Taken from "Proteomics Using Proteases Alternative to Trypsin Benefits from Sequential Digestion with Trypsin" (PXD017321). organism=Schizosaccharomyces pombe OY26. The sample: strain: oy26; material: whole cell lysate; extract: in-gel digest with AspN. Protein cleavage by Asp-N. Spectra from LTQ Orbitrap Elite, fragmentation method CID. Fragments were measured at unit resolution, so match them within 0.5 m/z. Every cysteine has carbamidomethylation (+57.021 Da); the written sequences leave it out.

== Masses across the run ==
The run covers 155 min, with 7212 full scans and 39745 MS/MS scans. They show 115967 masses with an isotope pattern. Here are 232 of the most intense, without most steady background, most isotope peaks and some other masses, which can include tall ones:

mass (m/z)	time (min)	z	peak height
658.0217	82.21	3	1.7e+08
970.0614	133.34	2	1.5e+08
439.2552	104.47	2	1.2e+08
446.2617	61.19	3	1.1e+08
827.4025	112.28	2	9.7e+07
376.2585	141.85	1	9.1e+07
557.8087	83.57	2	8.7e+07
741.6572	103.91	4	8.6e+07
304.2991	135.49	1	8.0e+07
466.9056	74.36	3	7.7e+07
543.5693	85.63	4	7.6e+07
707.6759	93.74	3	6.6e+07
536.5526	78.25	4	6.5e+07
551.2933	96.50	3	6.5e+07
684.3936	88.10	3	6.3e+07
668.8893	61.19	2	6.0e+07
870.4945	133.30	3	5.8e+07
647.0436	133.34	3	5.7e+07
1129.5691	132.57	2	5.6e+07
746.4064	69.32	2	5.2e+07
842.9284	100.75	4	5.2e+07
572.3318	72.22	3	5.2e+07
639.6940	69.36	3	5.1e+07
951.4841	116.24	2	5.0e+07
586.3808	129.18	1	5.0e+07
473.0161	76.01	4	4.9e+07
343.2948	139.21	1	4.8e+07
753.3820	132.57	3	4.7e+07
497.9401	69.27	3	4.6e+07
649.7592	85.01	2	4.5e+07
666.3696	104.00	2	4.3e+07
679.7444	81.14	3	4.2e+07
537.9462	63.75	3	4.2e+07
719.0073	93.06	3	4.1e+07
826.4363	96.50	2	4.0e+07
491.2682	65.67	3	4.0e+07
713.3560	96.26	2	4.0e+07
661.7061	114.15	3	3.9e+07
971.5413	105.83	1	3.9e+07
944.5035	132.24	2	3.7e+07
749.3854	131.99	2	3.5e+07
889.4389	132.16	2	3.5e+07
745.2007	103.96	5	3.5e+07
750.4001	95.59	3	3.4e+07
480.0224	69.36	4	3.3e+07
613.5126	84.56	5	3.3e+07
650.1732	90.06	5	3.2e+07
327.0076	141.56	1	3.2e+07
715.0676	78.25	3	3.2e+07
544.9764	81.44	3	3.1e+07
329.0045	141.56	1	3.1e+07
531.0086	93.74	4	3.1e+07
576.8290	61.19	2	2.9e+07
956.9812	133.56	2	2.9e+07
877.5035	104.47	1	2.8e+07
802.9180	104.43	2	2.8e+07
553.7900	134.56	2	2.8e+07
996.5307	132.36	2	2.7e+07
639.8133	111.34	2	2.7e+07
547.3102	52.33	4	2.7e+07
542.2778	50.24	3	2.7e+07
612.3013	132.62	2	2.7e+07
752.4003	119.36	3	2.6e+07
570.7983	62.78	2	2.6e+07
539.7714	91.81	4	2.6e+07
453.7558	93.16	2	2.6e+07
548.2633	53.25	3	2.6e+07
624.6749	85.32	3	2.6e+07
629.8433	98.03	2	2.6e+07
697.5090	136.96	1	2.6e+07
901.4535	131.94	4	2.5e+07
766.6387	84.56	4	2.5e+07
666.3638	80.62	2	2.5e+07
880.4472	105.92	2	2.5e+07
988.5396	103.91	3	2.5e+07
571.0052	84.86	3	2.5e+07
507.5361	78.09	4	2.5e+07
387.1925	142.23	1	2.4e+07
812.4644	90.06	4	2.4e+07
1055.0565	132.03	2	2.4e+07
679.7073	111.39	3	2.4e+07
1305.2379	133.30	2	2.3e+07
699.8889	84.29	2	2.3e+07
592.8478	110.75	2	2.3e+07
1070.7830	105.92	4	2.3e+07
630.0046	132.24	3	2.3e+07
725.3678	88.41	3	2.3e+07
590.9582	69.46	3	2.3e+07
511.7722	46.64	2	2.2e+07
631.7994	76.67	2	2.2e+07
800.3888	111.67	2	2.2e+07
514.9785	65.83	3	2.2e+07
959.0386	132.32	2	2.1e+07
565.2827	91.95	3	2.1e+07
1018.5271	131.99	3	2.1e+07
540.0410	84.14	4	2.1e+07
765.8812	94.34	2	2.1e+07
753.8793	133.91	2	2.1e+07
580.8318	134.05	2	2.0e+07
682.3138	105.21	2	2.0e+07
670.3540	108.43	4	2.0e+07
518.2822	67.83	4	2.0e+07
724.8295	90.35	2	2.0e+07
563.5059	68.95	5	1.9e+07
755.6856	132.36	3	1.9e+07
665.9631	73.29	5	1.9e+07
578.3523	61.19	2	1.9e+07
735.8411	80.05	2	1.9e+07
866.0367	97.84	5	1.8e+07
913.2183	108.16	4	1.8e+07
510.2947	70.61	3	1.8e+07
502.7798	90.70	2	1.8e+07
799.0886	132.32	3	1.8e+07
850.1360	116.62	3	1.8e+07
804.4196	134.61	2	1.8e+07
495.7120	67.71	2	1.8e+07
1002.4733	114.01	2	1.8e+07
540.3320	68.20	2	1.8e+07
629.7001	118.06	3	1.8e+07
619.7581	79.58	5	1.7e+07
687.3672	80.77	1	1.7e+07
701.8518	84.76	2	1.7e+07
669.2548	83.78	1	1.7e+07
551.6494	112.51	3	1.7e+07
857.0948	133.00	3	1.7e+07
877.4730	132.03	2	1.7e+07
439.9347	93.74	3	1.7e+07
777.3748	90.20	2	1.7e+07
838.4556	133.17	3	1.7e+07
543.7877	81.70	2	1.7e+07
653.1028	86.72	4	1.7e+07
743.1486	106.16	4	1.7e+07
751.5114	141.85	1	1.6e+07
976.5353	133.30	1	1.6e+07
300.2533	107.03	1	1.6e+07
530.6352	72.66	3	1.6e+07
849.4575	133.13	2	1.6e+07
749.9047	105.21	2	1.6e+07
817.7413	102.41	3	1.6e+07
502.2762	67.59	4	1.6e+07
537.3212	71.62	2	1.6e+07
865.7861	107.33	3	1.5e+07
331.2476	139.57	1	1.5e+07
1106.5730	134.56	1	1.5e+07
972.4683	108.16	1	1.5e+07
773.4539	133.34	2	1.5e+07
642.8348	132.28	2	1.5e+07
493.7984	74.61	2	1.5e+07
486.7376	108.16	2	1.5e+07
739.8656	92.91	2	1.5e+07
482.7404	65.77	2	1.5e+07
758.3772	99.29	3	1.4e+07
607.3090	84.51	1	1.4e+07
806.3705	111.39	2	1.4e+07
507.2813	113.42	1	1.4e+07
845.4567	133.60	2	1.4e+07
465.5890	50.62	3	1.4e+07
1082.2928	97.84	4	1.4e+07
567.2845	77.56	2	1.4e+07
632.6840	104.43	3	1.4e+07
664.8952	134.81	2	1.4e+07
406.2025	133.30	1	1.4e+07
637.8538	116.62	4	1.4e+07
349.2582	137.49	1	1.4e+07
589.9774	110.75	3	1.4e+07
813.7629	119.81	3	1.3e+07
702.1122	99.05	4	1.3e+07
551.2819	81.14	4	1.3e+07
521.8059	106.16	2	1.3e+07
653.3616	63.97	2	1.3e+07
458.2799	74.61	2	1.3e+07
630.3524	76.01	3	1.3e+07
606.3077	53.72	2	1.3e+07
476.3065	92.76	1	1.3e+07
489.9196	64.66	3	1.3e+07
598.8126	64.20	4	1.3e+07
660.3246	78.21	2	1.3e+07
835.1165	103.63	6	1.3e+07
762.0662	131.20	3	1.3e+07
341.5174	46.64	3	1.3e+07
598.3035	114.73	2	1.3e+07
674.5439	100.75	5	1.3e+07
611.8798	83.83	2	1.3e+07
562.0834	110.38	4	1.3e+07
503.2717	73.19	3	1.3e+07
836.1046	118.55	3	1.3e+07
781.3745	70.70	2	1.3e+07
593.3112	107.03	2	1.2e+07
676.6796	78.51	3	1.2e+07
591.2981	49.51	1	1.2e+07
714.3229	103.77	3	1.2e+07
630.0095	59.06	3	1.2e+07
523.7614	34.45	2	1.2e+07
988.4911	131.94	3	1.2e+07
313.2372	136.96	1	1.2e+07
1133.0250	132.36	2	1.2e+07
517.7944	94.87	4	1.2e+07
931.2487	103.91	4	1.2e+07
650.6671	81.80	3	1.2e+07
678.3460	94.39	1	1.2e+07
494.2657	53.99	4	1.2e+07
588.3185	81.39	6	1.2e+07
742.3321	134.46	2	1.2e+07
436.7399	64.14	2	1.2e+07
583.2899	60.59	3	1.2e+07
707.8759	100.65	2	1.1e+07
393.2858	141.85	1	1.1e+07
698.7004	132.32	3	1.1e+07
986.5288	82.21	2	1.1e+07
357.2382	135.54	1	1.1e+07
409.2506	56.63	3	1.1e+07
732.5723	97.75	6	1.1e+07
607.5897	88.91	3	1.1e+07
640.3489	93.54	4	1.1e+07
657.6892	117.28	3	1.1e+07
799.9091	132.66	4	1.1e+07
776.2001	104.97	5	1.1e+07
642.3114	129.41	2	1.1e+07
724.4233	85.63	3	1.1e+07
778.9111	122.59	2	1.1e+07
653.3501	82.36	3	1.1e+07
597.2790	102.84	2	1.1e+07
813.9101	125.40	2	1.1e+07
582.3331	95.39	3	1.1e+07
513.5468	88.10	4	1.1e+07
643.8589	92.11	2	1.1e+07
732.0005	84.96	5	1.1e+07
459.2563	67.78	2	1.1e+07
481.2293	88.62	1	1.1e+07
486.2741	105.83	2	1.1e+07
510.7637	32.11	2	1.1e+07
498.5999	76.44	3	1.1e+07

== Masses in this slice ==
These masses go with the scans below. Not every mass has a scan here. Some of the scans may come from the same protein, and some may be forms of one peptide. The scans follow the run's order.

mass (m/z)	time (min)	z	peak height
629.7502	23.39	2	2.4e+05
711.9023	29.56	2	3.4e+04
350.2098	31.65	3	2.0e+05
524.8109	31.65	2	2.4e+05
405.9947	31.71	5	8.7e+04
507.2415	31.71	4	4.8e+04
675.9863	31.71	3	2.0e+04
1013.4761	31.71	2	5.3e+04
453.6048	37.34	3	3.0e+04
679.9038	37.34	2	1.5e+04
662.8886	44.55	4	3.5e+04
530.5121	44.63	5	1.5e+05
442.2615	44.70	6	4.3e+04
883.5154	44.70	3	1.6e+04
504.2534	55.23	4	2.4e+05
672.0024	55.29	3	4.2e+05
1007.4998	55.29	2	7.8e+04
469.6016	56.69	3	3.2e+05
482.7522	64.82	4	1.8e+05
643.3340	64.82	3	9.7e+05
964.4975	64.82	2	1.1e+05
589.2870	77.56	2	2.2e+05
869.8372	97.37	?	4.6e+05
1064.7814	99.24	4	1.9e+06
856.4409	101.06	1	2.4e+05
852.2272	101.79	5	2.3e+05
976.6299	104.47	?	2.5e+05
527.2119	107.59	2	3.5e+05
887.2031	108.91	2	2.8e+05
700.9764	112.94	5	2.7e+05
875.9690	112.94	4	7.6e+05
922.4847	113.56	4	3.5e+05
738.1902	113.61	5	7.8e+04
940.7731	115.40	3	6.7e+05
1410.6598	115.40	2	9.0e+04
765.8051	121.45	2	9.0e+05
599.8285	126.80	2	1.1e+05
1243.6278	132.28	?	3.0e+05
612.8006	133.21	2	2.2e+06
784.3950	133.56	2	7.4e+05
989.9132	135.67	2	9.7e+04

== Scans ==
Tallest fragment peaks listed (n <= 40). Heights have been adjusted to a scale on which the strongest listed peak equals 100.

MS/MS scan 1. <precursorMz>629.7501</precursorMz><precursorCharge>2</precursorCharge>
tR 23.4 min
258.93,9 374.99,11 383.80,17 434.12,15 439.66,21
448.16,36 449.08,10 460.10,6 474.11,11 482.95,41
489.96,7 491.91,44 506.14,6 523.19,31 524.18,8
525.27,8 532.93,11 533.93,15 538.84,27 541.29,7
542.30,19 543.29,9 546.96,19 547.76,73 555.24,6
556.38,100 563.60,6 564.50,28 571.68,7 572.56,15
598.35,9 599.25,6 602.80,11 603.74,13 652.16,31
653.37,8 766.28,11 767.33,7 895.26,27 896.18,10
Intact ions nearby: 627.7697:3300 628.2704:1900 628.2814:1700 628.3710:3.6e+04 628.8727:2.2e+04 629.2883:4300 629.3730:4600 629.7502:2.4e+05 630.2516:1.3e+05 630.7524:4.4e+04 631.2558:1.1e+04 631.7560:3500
Suggested sequence: DRNHENESEE (99%)
Peak annotations: 523.19: b4; 652.16: b5; 766.28: b6; 383.80: b6++; 895.26: b7; 448.16: b7++; 491.91: b8++; 556.38: b9++; 506.14: b4-NH3; 524.18: b4 iso1; 767.33: b6 iso1; 896.18: b7 iso1

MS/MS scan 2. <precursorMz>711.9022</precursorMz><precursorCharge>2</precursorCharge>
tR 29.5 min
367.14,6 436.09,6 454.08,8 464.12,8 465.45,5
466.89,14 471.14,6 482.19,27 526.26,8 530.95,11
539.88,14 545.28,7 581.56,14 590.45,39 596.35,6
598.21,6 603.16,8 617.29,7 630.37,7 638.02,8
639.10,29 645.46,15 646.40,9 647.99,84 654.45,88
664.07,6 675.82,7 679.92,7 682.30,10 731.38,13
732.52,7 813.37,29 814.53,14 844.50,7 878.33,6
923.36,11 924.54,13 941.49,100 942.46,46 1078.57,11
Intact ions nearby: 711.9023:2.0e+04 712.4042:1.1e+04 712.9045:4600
Suggested sequence: DKTHPLWKNRK (99%)
Peak annotations: 545.28: y4; 731.38: y5; 844.50: y6; 941.49: y7; 471.14: y7++; 1078.57: y8; 539.88: y8++; 590.45: y9++; 654.45: y10++; 482.19: b4; 878.33: b7; 639.10: b10++; 924.54: y7-NH3; 645.46: y10-H2O++; 464.12: b4-H2O; 454.08: a4; 732.52: y5 iso1; 942.46: y7 iso1

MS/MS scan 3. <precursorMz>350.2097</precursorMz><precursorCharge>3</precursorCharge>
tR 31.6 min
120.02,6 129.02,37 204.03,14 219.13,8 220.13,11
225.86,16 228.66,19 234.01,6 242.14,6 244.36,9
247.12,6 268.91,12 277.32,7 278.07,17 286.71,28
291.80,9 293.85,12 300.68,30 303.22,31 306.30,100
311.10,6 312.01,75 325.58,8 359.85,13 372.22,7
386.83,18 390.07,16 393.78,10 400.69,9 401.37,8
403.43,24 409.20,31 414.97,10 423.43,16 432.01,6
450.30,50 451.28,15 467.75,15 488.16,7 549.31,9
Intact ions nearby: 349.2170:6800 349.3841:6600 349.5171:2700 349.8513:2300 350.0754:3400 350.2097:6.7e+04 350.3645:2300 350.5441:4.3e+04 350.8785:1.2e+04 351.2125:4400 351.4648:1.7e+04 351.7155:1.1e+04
Suggested sequence: DKKQVFVKG (99%)
Peak annotations: 204.03: y2; 303.22: y3; 450.30: y4; 225.86: y4++; 549.31: y5; 403.43: y7++; 467.75: y8++; 312.01: y8+++; 372.22: b3; 300.68: b5++; 423.43: b7++; 120.02: immonium F; 451.28: y4 iso1

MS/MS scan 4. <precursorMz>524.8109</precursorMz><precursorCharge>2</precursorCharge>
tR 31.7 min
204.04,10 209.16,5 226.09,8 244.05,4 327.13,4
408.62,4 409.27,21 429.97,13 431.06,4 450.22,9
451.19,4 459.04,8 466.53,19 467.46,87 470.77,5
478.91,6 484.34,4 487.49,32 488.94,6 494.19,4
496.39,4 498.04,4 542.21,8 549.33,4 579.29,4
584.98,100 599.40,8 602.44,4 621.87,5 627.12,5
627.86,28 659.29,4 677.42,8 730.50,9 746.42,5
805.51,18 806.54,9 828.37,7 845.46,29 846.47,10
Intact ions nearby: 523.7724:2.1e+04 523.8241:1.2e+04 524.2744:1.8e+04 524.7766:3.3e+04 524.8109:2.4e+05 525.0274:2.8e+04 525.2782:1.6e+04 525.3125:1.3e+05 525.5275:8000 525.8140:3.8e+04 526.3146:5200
The same neutral mass as scan 3, in a different charge state and at about the same time. Recurring here: that scan's y2, y4, y5 and y8++.
Suggested sequence: DKKQVFVKG (99%)
Peak annotations: 204.04: y2; 450.22: y4; 549.33: y5; 677.42: y6; 805.51: y7; 467.46: y8++; 244.05: b2; 599.40: b5; 746.42: b6; 845.46: b7; 487.49: b8++; 226.09: b2-H2O; 828.37: b7-NH3; 451.19: y4 iso1; 806.54: y7 iso1; 846.47: b7 iso1

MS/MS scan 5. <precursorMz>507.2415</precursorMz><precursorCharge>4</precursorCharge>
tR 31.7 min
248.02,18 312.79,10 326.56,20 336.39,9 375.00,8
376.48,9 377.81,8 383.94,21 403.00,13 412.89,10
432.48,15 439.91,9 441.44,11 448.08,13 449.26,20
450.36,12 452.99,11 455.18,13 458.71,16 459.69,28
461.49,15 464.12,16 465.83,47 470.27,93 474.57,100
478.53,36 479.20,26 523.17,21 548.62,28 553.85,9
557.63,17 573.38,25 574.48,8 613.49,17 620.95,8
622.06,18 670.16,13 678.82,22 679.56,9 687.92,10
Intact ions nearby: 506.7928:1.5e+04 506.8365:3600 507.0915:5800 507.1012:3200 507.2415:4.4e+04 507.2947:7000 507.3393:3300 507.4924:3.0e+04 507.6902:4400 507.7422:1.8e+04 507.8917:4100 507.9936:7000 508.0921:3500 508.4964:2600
Suggested sequence: DRNHENESEEDRARRI (90%)
Peak annotations: 687.92: y11++; 383.94: b6++; 620.95: b10++; 523.17: b4 or y8++

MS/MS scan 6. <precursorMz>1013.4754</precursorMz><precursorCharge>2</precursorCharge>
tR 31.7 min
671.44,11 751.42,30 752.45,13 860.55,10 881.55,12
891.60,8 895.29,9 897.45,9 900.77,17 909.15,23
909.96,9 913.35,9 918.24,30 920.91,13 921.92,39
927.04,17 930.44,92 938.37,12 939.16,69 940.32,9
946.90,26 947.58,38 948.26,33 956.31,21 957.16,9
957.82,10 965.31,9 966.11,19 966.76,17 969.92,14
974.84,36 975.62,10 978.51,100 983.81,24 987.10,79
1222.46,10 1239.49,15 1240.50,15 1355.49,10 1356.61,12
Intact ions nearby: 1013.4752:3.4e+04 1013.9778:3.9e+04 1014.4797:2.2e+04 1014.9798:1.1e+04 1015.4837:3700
Suggested sequence: DRNHENESEEDRARRI (90%)
Peak annotations: 671.44: y5; 895.29: b7; 1240.50: b10; 1355.49: b11; 948.26: b15++; 897.45: y7-H2O; 1356.61: y11-H2O; 965.31: b8-NH3; 1222.46: b10-H2O

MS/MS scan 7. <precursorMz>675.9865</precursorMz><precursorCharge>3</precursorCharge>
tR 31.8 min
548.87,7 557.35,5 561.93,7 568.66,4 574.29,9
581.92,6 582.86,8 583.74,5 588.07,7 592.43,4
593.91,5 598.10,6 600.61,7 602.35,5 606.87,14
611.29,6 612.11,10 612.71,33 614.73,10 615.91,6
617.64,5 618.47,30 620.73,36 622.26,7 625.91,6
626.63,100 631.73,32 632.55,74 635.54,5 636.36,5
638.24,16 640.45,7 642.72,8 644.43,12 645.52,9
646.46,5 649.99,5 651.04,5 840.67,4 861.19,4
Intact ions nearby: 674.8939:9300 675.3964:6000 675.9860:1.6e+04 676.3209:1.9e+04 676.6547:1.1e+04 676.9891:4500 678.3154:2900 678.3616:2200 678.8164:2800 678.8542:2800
Suggested sequence: DRNHENESEEDRARRI (60%)
Peak annotations: 620.73: b10++; 632.55: b15+++

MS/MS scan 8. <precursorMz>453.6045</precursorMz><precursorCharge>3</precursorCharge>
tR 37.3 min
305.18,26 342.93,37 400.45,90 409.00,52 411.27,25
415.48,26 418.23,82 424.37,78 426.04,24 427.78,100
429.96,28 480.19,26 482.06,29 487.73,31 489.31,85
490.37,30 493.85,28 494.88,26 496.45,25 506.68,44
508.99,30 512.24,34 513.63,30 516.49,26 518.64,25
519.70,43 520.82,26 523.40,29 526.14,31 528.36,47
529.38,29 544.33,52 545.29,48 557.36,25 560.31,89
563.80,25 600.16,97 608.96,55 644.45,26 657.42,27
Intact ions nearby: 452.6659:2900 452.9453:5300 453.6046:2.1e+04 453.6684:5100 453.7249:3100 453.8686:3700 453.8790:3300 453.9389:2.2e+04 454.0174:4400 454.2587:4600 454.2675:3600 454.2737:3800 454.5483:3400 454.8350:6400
Suggested sequence: AAEKKTGLAAIASK (99%)
Peak annotations: 305.18: y3; 418.23: y4; 489.31: y5; 560.31: y6; 544.33: y11++; 608.96: y12++; 644.45: y13++; 528.36: b5; 400.45: b8++; 563.80: b12++; 490.37: y5 iso1

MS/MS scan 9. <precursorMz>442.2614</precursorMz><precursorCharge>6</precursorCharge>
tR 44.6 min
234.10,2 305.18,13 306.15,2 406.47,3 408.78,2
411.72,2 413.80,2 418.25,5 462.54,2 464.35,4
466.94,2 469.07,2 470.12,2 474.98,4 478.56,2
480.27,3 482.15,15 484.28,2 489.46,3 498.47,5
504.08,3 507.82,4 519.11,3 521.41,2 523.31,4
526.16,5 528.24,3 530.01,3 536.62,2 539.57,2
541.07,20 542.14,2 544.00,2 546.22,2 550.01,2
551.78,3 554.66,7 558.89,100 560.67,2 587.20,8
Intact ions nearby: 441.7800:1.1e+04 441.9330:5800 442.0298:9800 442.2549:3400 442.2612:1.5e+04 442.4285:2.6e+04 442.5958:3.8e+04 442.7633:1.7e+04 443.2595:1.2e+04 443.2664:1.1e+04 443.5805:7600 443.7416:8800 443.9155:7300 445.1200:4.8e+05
Suggested sequence: DQVLSRRLHGKAAEKKTGLAAIASK (90%)
Peak annotations: 305.18: y3; 418.25: y4

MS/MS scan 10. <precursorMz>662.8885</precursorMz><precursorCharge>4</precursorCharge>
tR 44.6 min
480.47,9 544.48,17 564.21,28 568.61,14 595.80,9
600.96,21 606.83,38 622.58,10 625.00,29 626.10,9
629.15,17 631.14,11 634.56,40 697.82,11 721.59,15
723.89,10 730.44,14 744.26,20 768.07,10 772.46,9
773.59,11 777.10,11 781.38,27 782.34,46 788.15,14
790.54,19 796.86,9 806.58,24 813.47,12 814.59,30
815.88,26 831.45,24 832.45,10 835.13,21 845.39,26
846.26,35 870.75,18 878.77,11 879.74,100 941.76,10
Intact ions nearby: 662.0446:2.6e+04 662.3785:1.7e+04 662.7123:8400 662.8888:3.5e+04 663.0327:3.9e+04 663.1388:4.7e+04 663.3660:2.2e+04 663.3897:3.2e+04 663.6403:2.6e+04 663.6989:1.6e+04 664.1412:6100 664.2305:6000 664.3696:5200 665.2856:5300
Suggested sequence: DQVLSRRLHGKAAEKKTGLAAIASK (90%)
Peak annotations: 730.44: y8; 831.45: y9; 480.47: y10++; 744.26: y15++; 781.38: b14++; 606.83: b16+++; 782.34: b22+++; 813.47: y9-H2O; 772.46: y16++ or b14-H2O++; 845.39: b15++ or y24+++; 832.45: y9 iso1

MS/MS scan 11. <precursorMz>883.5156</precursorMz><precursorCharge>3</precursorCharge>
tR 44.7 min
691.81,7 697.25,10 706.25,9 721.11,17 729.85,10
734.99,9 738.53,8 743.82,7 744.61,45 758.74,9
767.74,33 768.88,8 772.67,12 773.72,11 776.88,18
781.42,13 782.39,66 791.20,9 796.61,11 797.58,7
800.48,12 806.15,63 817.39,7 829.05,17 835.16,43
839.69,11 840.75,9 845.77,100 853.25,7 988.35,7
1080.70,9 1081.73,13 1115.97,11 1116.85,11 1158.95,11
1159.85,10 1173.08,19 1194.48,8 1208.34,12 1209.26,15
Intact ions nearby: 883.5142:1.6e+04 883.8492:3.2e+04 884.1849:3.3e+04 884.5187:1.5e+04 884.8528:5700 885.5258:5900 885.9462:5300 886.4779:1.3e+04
Same neutral mass as scan 10, at another charge and at about the same time. Recurring here: scan 10's b14++, b22+++ and y15++.
Suggested sequence: DQVLSRRLHGKAAEKKTGLAAIASK (90%)
Peak annotations: 743.82: y15++; 781.42: b14++; 845.77: b15++; 1080.70: b20++; 1173.08: b22++; 782.39: b22+++; 1208.34: b23++; 806.15: b23+++; 835.16: b24+++; 772.67: y16++ or b14-H2O++

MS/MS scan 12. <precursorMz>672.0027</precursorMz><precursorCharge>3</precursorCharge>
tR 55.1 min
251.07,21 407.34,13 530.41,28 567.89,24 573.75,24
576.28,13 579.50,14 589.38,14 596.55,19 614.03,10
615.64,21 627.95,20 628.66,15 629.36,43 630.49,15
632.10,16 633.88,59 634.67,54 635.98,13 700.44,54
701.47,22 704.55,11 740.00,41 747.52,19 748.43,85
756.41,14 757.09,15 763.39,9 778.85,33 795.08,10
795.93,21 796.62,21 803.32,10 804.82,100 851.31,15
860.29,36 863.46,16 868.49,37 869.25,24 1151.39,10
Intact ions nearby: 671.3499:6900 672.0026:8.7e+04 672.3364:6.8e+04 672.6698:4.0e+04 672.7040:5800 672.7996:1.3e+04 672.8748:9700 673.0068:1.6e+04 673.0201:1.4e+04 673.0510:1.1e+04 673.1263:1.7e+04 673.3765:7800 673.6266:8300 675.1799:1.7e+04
Suggested sequence: DYQISRCNNYAVKRNL (99%)
Peak annotations: 530.41: y4; 629.36: y5; 700.44: y6; 863.46: y7; 704.55: y11++; 804.82: y13++; 868.49: y14++; 579.50: y14+++; 633.88: y15+++; 763.39: b6; 1151.39: b9; 576.28: b9++; 589.38: b5-H2O; 251.07: a2; 630.49: y5 iso1; 701.47: y6 iso1

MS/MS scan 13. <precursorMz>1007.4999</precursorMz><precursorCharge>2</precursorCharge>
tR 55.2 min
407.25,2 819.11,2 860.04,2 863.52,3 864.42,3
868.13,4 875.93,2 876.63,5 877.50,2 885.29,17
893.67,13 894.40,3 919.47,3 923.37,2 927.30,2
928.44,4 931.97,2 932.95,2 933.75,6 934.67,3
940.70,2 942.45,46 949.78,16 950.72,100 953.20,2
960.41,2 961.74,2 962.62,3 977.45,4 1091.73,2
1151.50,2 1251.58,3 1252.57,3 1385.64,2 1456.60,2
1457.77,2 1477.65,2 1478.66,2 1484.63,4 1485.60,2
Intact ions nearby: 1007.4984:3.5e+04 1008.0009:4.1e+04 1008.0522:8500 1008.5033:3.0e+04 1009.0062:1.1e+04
Suggested sequence: DYQISRCNNYAVKRNL (99%)
Peak annotations: 863.52: y7; 977.45: y8; 1251.58: y10; 949.78: y15++; 923.37: b7; 1151.50: b9; 1385.64: b11; 1484.63: b12; 885.29: b14++; 942.45: b15++; 960.41: y8-NH3; 1252.57: y10 iso1; 1485.60: b12 iso1

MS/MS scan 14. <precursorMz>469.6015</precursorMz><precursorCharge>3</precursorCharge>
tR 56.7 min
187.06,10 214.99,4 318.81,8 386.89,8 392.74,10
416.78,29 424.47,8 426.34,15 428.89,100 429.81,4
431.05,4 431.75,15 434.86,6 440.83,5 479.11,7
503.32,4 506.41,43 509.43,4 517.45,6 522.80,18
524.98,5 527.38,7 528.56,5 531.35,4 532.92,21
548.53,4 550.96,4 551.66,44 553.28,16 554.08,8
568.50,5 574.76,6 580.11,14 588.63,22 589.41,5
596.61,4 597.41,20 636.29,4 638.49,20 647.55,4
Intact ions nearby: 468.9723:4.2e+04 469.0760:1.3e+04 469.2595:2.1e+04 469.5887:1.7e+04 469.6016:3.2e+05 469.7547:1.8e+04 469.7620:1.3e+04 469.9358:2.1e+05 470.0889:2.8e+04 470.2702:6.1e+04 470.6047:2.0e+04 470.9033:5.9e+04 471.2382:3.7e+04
Suggested sequence: DVQHRPFPKAVL (99%)
Peak annotations: 527.38: y5; 532.92: y9++; 214.99: b2; 636.29: b5; 440.83: b7++; 553.28: b9++; 638.49: b11++; 509.43: y5-H2O; 187.06: a2; 431.75: b7-H2O++ or y11+++; 588.63: b10++ or y10-NH3++

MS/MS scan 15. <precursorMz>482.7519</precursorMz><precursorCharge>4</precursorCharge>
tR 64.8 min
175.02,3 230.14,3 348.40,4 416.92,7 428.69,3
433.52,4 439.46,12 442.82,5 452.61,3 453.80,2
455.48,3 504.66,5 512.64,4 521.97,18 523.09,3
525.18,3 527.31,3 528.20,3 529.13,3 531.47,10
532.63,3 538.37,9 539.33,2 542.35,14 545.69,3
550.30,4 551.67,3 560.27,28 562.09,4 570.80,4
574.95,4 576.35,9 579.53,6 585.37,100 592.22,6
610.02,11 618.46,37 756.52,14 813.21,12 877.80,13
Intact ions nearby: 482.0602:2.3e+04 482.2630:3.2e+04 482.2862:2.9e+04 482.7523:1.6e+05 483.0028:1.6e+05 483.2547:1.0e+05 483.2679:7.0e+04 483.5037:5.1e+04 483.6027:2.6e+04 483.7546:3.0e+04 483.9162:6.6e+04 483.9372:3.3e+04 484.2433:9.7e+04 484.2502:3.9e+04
Suggested sequence: DSSIPKHREIAYNIEVG (90%)
Peak annotations: 531.47: y5; 576.35: y15+++; 756.52: b13++; 813.21: b14++; 542.35: b14+++; 877.80: b15++; 585.37: b15+++; 532.63: y5 iso1

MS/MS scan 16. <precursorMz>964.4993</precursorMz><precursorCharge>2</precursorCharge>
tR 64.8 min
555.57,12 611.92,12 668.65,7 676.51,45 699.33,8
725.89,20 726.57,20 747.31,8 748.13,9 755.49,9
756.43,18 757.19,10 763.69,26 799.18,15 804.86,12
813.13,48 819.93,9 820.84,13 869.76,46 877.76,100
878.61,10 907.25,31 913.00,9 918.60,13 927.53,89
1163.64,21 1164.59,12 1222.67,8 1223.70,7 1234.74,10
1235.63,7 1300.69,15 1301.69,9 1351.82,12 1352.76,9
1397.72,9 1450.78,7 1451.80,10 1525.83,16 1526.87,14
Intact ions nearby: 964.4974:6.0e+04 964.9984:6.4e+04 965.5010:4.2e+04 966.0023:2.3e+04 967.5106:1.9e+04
Same neutral mass as scan 15, at another charge and at about the same time. Shared peaks include scan 15's b13++, b14++ and b15++.
Suggested sequence: DSSIPKHREIAYNIEVG (99%)
Peak annotations: 1300.69: y11; 1525.83: y13; 763.69: y13++; 819.93: y14++; 907.25: y16++; 1234.74: b11; 1397.72: b12; 756.43: b13++; 813.13: b14++; 877.76: b15++; 747.31: b7-H2O or y7-H2O; 1163.64: y10 or b10; 1235.63: b11 iso1; 1301.69: y11 iso1; 1526.87: y13 iso1

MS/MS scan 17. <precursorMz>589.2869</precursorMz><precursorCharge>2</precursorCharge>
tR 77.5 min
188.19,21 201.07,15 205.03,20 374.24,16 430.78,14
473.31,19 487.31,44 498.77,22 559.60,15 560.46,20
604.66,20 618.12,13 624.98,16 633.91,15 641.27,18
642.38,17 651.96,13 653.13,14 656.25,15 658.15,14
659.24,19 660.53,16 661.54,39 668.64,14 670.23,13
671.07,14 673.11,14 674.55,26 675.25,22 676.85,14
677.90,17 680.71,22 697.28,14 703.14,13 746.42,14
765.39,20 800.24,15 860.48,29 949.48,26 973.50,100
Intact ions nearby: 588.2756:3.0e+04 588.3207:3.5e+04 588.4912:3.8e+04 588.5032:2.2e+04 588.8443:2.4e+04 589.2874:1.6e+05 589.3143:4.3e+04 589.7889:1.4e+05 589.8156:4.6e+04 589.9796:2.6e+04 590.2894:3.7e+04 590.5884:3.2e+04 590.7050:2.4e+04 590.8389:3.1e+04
Suggested sequence: DITKCQNIW (99%)
Peak annotations: 205.03: y1; 560.46: y4; 949.48: y7; 618.12: b5; 746.42: b6; 860.48: b7; 973.50: b8; 487.31: b8++; 201.07: a2

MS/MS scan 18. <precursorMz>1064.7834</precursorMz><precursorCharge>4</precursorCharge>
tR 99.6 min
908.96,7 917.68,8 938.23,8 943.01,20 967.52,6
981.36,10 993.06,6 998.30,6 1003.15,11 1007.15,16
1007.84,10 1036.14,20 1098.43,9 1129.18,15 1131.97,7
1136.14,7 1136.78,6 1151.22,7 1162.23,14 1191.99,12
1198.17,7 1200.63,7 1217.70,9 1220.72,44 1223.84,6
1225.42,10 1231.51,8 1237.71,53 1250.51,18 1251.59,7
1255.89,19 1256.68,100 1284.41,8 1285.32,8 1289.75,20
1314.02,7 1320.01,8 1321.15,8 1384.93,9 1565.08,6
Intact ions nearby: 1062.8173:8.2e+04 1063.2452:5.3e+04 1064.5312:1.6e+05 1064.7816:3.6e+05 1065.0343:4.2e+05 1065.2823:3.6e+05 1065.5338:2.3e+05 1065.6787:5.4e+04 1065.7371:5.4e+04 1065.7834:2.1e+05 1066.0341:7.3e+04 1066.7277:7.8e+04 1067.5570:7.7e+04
Suggested sequence: DELDKFSSPFSSSSSRGGLSHISSRNVSISVPTVLQDVFS (60%)
Peak annotations: 1136.78: y21++; 1250.51: y24++; 993.06: b19++

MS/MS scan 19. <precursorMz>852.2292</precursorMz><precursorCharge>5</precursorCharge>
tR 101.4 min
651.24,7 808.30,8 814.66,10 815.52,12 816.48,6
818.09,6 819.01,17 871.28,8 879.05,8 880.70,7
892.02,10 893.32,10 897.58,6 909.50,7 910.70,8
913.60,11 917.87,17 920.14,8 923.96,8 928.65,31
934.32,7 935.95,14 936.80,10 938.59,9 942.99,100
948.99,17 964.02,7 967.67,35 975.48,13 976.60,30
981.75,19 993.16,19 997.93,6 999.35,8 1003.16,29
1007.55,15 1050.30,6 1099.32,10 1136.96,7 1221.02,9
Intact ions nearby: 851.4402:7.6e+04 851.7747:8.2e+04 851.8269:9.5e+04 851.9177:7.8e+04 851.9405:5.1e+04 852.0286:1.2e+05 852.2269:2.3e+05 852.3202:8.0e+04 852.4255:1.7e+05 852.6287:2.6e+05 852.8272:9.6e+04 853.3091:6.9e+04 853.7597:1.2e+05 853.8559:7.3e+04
Suggested sequence: DELDKFSSPFSSSSSRGGLSHISSRNVSISVPTVLQDVFS via the M+1 peak (60%)
Peak annotations: 993.16: b19++

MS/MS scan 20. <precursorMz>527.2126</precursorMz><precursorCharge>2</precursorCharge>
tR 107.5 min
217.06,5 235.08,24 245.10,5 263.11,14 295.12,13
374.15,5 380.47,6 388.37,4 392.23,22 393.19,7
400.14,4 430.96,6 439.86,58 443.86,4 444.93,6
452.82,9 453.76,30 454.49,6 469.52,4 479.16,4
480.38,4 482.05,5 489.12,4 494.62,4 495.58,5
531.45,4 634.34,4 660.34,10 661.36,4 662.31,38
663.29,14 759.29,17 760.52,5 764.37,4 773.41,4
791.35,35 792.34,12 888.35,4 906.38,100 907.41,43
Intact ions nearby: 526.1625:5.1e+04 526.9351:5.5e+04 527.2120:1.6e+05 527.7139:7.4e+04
Suggested sequence: DFMHMPFE (99%)
Peak annotations: 295.12: y2; 392.23: y3; 660.34: y5; 791.35: y6; 263.11: b2; 662.31: b5; 759.29: b6; 906.38: b7; 453.76: b7++; 374.15: y3-H2O; 773.41: y6-H2O; 245.10: b2-H2O; 888.35: b7-H2O; 235.08: a2; 634.34: a5; 393.19: y3 iso1; 661.36: y5 iso1; 663.29: b5 iso1; 792.34: y6 iso1; 907.41: b7 iso1

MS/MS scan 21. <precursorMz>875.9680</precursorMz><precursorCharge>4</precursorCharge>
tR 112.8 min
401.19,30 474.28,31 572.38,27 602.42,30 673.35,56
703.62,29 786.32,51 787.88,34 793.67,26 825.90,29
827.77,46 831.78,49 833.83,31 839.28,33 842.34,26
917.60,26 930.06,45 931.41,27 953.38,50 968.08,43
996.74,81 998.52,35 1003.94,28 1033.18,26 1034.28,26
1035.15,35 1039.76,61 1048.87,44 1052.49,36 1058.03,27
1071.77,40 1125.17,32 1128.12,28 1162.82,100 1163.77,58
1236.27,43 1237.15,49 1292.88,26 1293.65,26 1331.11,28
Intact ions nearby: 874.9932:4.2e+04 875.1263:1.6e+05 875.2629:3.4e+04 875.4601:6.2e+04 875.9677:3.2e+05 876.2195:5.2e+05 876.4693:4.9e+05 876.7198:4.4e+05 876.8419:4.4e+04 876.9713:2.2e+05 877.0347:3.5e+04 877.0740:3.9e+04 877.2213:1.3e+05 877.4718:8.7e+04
Suggested sequence: DTLAIAQKGLIEGGETHLFTPMFLMIAKKPET (99%)
Peak annotations: 474.28: y4; 602.42: y5; 673.35: y6; 786.32: y7; 917.60: y8; 703.62: y12++; 1331.11: y24++; 996.74: y27+++; 1034.28: y28+++; 1058.03: y29+++; 401.19: b4; 998.52: b19++; 1048.87: b20++; 1162.82: b22++; 1236.27: b23++; 1292.88: b24++; 1128.12: b31+++

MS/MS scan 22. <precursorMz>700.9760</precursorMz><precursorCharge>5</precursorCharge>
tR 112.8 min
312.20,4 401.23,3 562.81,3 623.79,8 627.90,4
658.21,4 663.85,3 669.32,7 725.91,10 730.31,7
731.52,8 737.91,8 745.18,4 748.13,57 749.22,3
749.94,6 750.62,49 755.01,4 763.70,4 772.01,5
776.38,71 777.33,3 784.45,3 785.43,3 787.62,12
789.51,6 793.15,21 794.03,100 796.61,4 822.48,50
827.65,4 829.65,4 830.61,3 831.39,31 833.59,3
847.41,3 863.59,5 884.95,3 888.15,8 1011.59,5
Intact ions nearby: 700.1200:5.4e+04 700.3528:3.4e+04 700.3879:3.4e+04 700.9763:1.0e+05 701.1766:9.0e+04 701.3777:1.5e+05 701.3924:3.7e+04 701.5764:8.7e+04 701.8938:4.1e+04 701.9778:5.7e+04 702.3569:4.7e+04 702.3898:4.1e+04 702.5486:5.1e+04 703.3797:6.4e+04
Suggested sequence: DTLAIAQKGLIEGGETHLFTPMFLMIAKKPET (60%)
Peak annotations: 793.15: y21+++; 401.23: b4; 1011.59: b10; 562.81: b11++; 312.20: b3-H2O

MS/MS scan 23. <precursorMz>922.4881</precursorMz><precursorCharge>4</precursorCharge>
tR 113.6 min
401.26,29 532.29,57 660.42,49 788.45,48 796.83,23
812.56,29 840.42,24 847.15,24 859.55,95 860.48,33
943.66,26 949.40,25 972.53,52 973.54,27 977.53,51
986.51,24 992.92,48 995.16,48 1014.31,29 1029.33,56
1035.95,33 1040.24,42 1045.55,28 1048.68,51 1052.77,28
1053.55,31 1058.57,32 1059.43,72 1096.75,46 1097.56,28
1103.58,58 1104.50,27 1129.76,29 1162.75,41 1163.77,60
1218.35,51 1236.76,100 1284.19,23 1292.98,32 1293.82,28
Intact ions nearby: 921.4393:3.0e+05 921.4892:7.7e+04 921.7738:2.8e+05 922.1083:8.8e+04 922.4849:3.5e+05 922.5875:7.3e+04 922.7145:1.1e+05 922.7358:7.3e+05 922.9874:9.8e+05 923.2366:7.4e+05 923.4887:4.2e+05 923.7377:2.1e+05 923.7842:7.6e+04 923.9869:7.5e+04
Relative to scan 21, the neutral mass is about 186.08 Da heavier. Recurring here: scan 21's b4, b20++, b22++ and b24++. Shifted by that mass: scan 21's y4 to 660.42 (y6 here), y5 to 788.45 (y7 here), y6 to 859.55 (y8 here), y7 to 972.53 (y9 here), y8 to 1103.58 (y10 here).
Suggested sequence: DTLAIAQKGLIEGGETHLFTPMFLMIAKKPETDA (90%)
Peak annotations: 532.29: y5; 660.42: y6; 788.45: y7; 859.55: y8; 972.53: y9; 1103.58: y10; 847.15: y15++; 1045.55: y18++; 812.56: y22+++; 1058.57: y29+++; 401.26: b4; 1048.68: b20++; 1162.75: b22++; 1292.98: b24++; 943.66: b26+++ or y26-H2O+++; 986.51: y27-H2O+++ or y27-NH3+++; 1052.77: b29+++ or y29-H2O+++; 860.48: y8 iso1; 973.54: y9 iso1; 1104.50: y10 iso1

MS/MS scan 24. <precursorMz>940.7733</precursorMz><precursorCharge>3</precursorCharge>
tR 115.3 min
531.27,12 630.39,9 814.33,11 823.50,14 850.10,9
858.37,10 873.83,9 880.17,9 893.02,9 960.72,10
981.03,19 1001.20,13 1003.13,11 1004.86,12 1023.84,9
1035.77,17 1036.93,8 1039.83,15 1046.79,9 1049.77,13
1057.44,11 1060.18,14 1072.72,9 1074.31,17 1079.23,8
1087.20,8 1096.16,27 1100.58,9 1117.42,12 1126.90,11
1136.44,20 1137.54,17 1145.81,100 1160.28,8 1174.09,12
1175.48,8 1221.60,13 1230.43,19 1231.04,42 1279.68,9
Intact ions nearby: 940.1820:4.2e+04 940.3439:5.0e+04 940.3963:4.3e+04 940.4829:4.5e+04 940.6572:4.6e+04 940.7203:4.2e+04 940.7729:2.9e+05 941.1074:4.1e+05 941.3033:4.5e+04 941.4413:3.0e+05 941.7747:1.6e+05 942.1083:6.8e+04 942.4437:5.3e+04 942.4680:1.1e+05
Suggested sequence: DVGCGVGGPAREITEFTGCNLVGLNNN (90%)
Peak annotations: 531.27: y5; 630.39: y6; 1074.31: y10; 1175.48: y11; 1060.18: y19++; 1117.42: y21++; 823.50: b16++; 873.83: b17++; 1039.83: b20++; 1096.16: b21++; 1145.81: b22++; 1174.09: b23++; 1231.04: b24++; 1057.44: y10-NH3; 1087.20: b21-H2O++; 1221.60: b24-H2O++

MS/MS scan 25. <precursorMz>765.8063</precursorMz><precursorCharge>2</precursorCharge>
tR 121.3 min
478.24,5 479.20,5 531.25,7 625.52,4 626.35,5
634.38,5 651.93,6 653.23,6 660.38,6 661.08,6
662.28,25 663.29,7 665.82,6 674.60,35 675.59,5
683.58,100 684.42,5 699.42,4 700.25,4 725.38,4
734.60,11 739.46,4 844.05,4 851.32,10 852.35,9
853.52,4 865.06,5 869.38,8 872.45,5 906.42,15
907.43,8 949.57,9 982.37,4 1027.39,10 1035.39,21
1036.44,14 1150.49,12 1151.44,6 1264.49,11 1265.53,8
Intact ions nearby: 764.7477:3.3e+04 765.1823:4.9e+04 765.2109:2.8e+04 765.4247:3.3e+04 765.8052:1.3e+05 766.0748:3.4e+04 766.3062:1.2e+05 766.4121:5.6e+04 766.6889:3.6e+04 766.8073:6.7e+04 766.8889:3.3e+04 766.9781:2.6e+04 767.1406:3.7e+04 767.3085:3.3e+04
Compared with scan 20, this peptide measures about 477.19 Da heavier. Shared peaks include scan 20's b5 and b7. Shifted by that mass: scan 20's y3 to 869.38 (y7 here).
Suggested sequence: DFMHMPFEDNTF (99%)
Peak annotations: 869.38: y7; 531.25: b4; 662.28: b5; 906.42: b7; 1035.39: b8; 1150.49: b9; 1264.49: b10; 683.58: b11++; 478.24: y4-H2O; 851.32: y7-H2O; 982.37: y8-H2O; 634.38: a5; 663.29: b5 iso1; 907.43: b7 iso1; 1036.44: b8 iso1; 1151.44: b9 iso1; 1265.53: b10 iso1

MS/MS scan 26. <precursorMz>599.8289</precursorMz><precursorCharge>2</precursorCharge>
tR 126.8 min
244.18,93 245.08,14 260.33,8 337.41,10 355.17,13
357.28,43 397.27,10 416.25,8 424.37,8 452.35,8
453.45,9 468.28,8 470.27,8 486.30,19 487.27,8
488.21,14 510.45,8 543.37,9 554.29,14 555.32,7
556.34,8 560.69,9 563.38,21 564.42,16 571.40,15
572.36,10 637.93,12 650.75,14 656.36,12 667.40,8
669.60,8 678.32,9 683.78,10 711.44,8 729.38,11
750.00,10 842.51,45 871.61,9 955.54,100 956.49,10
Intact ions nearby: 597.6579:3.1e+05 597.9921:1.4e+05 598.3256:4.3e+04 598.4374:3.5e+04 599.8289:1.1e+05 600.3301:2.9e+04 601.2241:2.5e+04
Suggested sequence: DIVCIQILPQ (99%)
Peak annotations: 244.18: y2; 357.28: y3; 871.61: y7; 488.21: b4; 729.38: b6; 842.51: b7; 955.54: b8; 452.35: y4-H2O; 470.27: b4-H2O or y4; 956.49: b8 iso1

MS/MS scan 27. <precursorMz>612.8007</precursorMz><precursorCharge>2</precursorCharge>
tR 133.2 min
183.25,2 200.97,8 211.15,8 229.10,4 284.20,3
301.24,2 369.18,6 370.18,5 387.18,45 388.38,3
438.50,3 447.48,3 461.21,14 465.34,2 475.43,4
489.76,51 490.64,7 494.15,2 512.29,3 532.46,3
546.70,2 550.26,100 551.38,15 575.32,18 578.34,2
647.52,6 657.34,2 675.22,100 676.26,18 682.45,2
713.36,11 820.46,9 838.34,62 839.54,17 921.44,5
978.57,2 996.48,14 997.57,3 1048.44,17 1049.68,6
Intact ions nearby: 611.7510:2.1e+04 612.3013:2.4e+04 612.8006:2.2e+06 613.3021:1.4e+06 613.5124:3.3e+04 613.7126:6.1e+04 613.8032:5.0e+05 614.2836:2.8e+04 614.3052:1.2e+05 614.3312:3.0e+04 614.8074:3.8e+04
Suggested sequence: DLPWYYPLTG (99%)
Peak annotations: 387.18: y4; 550.26: y5; 713.36: y6; 996.48: y8; 229.10: b2; 512.29: b4; 675.22: b5; 838.34: b6; 1048.44: b8; 369.18: y4-H2O; 978.57: y8-H2O; 211.15: b2-H2O; 494.15: b4-H2O; 657.34: b5-H2O; 820.46: b6-H2O; 200.97: a2; 551.38: y5 iso1; 676.26: b5 iso1; 997.57: y8 iso1

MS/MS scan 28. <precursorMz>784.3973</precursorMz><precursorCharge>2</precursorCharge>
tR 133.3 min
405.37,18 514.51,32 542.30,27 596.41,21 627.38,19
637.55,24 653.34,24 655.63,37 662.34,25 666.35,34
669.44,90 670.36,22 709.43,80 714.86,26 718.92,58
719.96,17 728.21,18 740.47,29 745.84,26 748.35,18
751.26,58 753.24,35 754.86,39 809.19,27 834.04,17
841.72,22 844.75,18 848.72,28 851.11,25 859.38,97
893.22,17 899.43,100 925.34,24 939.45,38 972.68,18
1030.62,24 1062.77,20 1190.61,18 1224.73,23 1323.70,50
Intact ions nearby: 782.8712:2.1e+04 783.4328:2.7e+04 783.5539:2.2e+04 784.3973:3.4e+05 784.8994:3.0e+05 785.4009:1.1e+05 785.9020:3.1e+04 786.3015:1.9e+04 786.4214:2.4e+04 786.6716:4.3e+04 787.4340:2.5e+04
Suggested sequence: DYVQYLPDSEILL (90%)
Peak annotations: 899.43: y8; 1062.77: y9; 1190.61: y10; 669.44: b5; 1323.70: b11; 670.36: b5 iso1

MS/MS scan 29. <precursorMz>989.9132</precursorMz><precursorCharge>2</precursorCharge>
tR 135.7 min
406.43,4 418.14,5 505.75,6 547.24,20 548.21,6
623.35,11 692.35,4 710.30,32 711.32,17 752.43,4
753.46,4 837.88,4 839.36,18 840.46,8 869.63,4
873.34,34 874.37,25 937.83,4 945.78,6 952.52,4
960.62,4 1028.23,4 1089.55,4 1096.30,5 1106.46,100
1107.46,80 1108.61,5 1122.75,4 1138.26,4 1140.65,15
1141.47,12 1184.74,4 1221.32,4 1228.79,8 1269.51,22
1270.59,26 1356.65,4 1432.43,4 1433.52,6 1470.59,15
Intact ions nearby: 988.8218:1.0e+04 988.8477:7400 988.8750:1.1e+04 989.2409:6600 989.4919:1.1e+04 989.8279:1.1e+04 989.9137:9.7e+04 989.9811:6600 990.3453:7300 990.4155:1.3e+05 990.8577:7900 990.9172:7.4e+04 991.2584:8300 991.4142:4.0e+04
Suggested sequence: unknown

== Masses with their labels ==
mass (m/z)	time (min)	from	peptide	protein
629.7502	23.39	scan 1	DRNHENESEE	erg6
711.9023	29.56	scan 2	DKTHPLWKNRK	dis3
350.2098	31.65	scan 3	DKKQVFVKG	erg6
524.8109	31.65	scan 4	DKKQVFVKG	erg6
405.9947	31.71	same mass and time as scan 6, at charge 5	DRNHENESEEDRARRI	erg6
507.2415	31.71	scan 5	DRNHENESEEDRARRI	erg6
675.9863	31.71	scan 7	DRNHENESEEDRARRI (uncertain)	erg6, if the peptide is right
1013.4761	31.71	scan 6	DRNHENESEEDRARRI	erg6
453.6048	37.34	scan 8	AAEKKTGLAAIASK	erg6
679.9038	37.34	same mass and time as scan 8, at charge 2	AAEKKTGLAAIASK	erg6
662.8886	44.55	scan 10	DQVLSRRLHGKAAEKKTGLAAIASK	erg6
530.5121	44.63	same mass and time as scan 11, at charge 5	DQVLSRRLHGKAAEKKTGLAAIASK	erg6
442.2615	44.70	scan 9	DQVLSRRLHGKAAEKKTGLAAIASK	erg6
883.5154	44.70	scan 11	DQVLSRRLHGKAAEKKTGLAAIASK	erg6
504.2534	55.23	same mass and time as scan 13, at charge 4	DYQISRCNNYAVKRNL	erg6
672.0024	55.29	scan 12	DYQISRCNNYAVKRNL	erg6
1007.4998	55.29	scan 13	DYQISRCNNYAVKRNL	erg6
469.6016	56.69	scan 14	DVQHRPFPKAVL	dis3
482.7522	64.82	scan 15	DSSIPKHREIAYNIEVG	erg6
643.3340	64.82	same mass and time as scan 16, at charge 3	DSSIPKHREIAYNIEVG	erg6
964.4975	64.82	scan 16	DSSIPKHREIAYNIEVG	erg6
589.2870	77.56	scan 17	DITKCQNIW	erg6
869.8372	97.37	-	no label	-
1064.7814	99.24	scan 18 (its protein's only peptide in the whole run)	DELDKFSSPFSSSSSRGGLSHISSRNVSISVPTVLQDVFS (uncertain)	ftp105, if the peptide is right (rests on one peptide)
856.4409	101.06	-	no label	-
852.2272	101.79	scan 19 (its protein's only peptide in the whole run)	DELDKFSSPFSSSSSRGGLSHISSRNVSISVPTVLQDVFS via the M+1 peak (uncertain)	ftp105, if the peptide is right (rests on one peptide)
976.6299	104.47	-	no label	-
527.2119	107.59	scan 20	DFMHMPFE	erg6
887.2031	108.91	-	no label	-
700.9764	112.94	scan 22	DTLAIAQKGLIEGGETHLFTPMFLMIAKKPET (uncertain)	erg6, if the peptide is right
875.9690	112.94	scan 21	DTLAIAQKGLIEGGETHLFTPMFLMIAKKPET	erg6
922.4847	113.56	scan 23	DTLAIAQKGLIEGGETHLFTPMFLMIAKKPETDA	erg6
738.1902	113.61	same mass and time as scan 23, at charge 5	DTLAIAQKGLIEGGETHLFTPMFLMIAKKPETDA	erg6
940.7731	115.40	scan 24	DVGCGVGGPAREITEFTGCNLVGLNNN	erg6
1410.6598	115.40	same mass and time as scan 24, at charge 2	DVGCGVGGPAREITEFTGCNLVGLNNN	erg6
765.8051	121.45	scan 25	DFMHMPFEDNTF	erg6
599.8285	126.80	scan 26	DIVCIQILPQ	dis3
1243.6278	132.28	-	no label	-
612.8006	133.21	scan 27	DLPWYYPLTG	erg6
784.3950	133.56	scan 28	DYVQYLPDSEILL	dis3
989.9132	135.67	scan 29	no label	-

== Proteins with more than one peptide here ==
- Scans 1, 3, 4, 5, 6, 8, 9, 10, 11, 12, 13, 15, 16, 17, 20, 21, 23, 24, 25 and 27: 14 peptides of Sterol 24-C-methyltransferase erg6 (erg6, O14321). These scans cover residues 12-36, 53-68, 130-193, 237-253, 289-307 and 345-378 of its 378 residues. Scans 7 and 22 may belong here too.
- Scans 2, 14, 26 and 28: 4 peptides of Exosome complex exonuclease dis3 (dis3, P37202). These scans cover residues 212-224, 307-316, 461-472 and 487-497 of its 970 residues.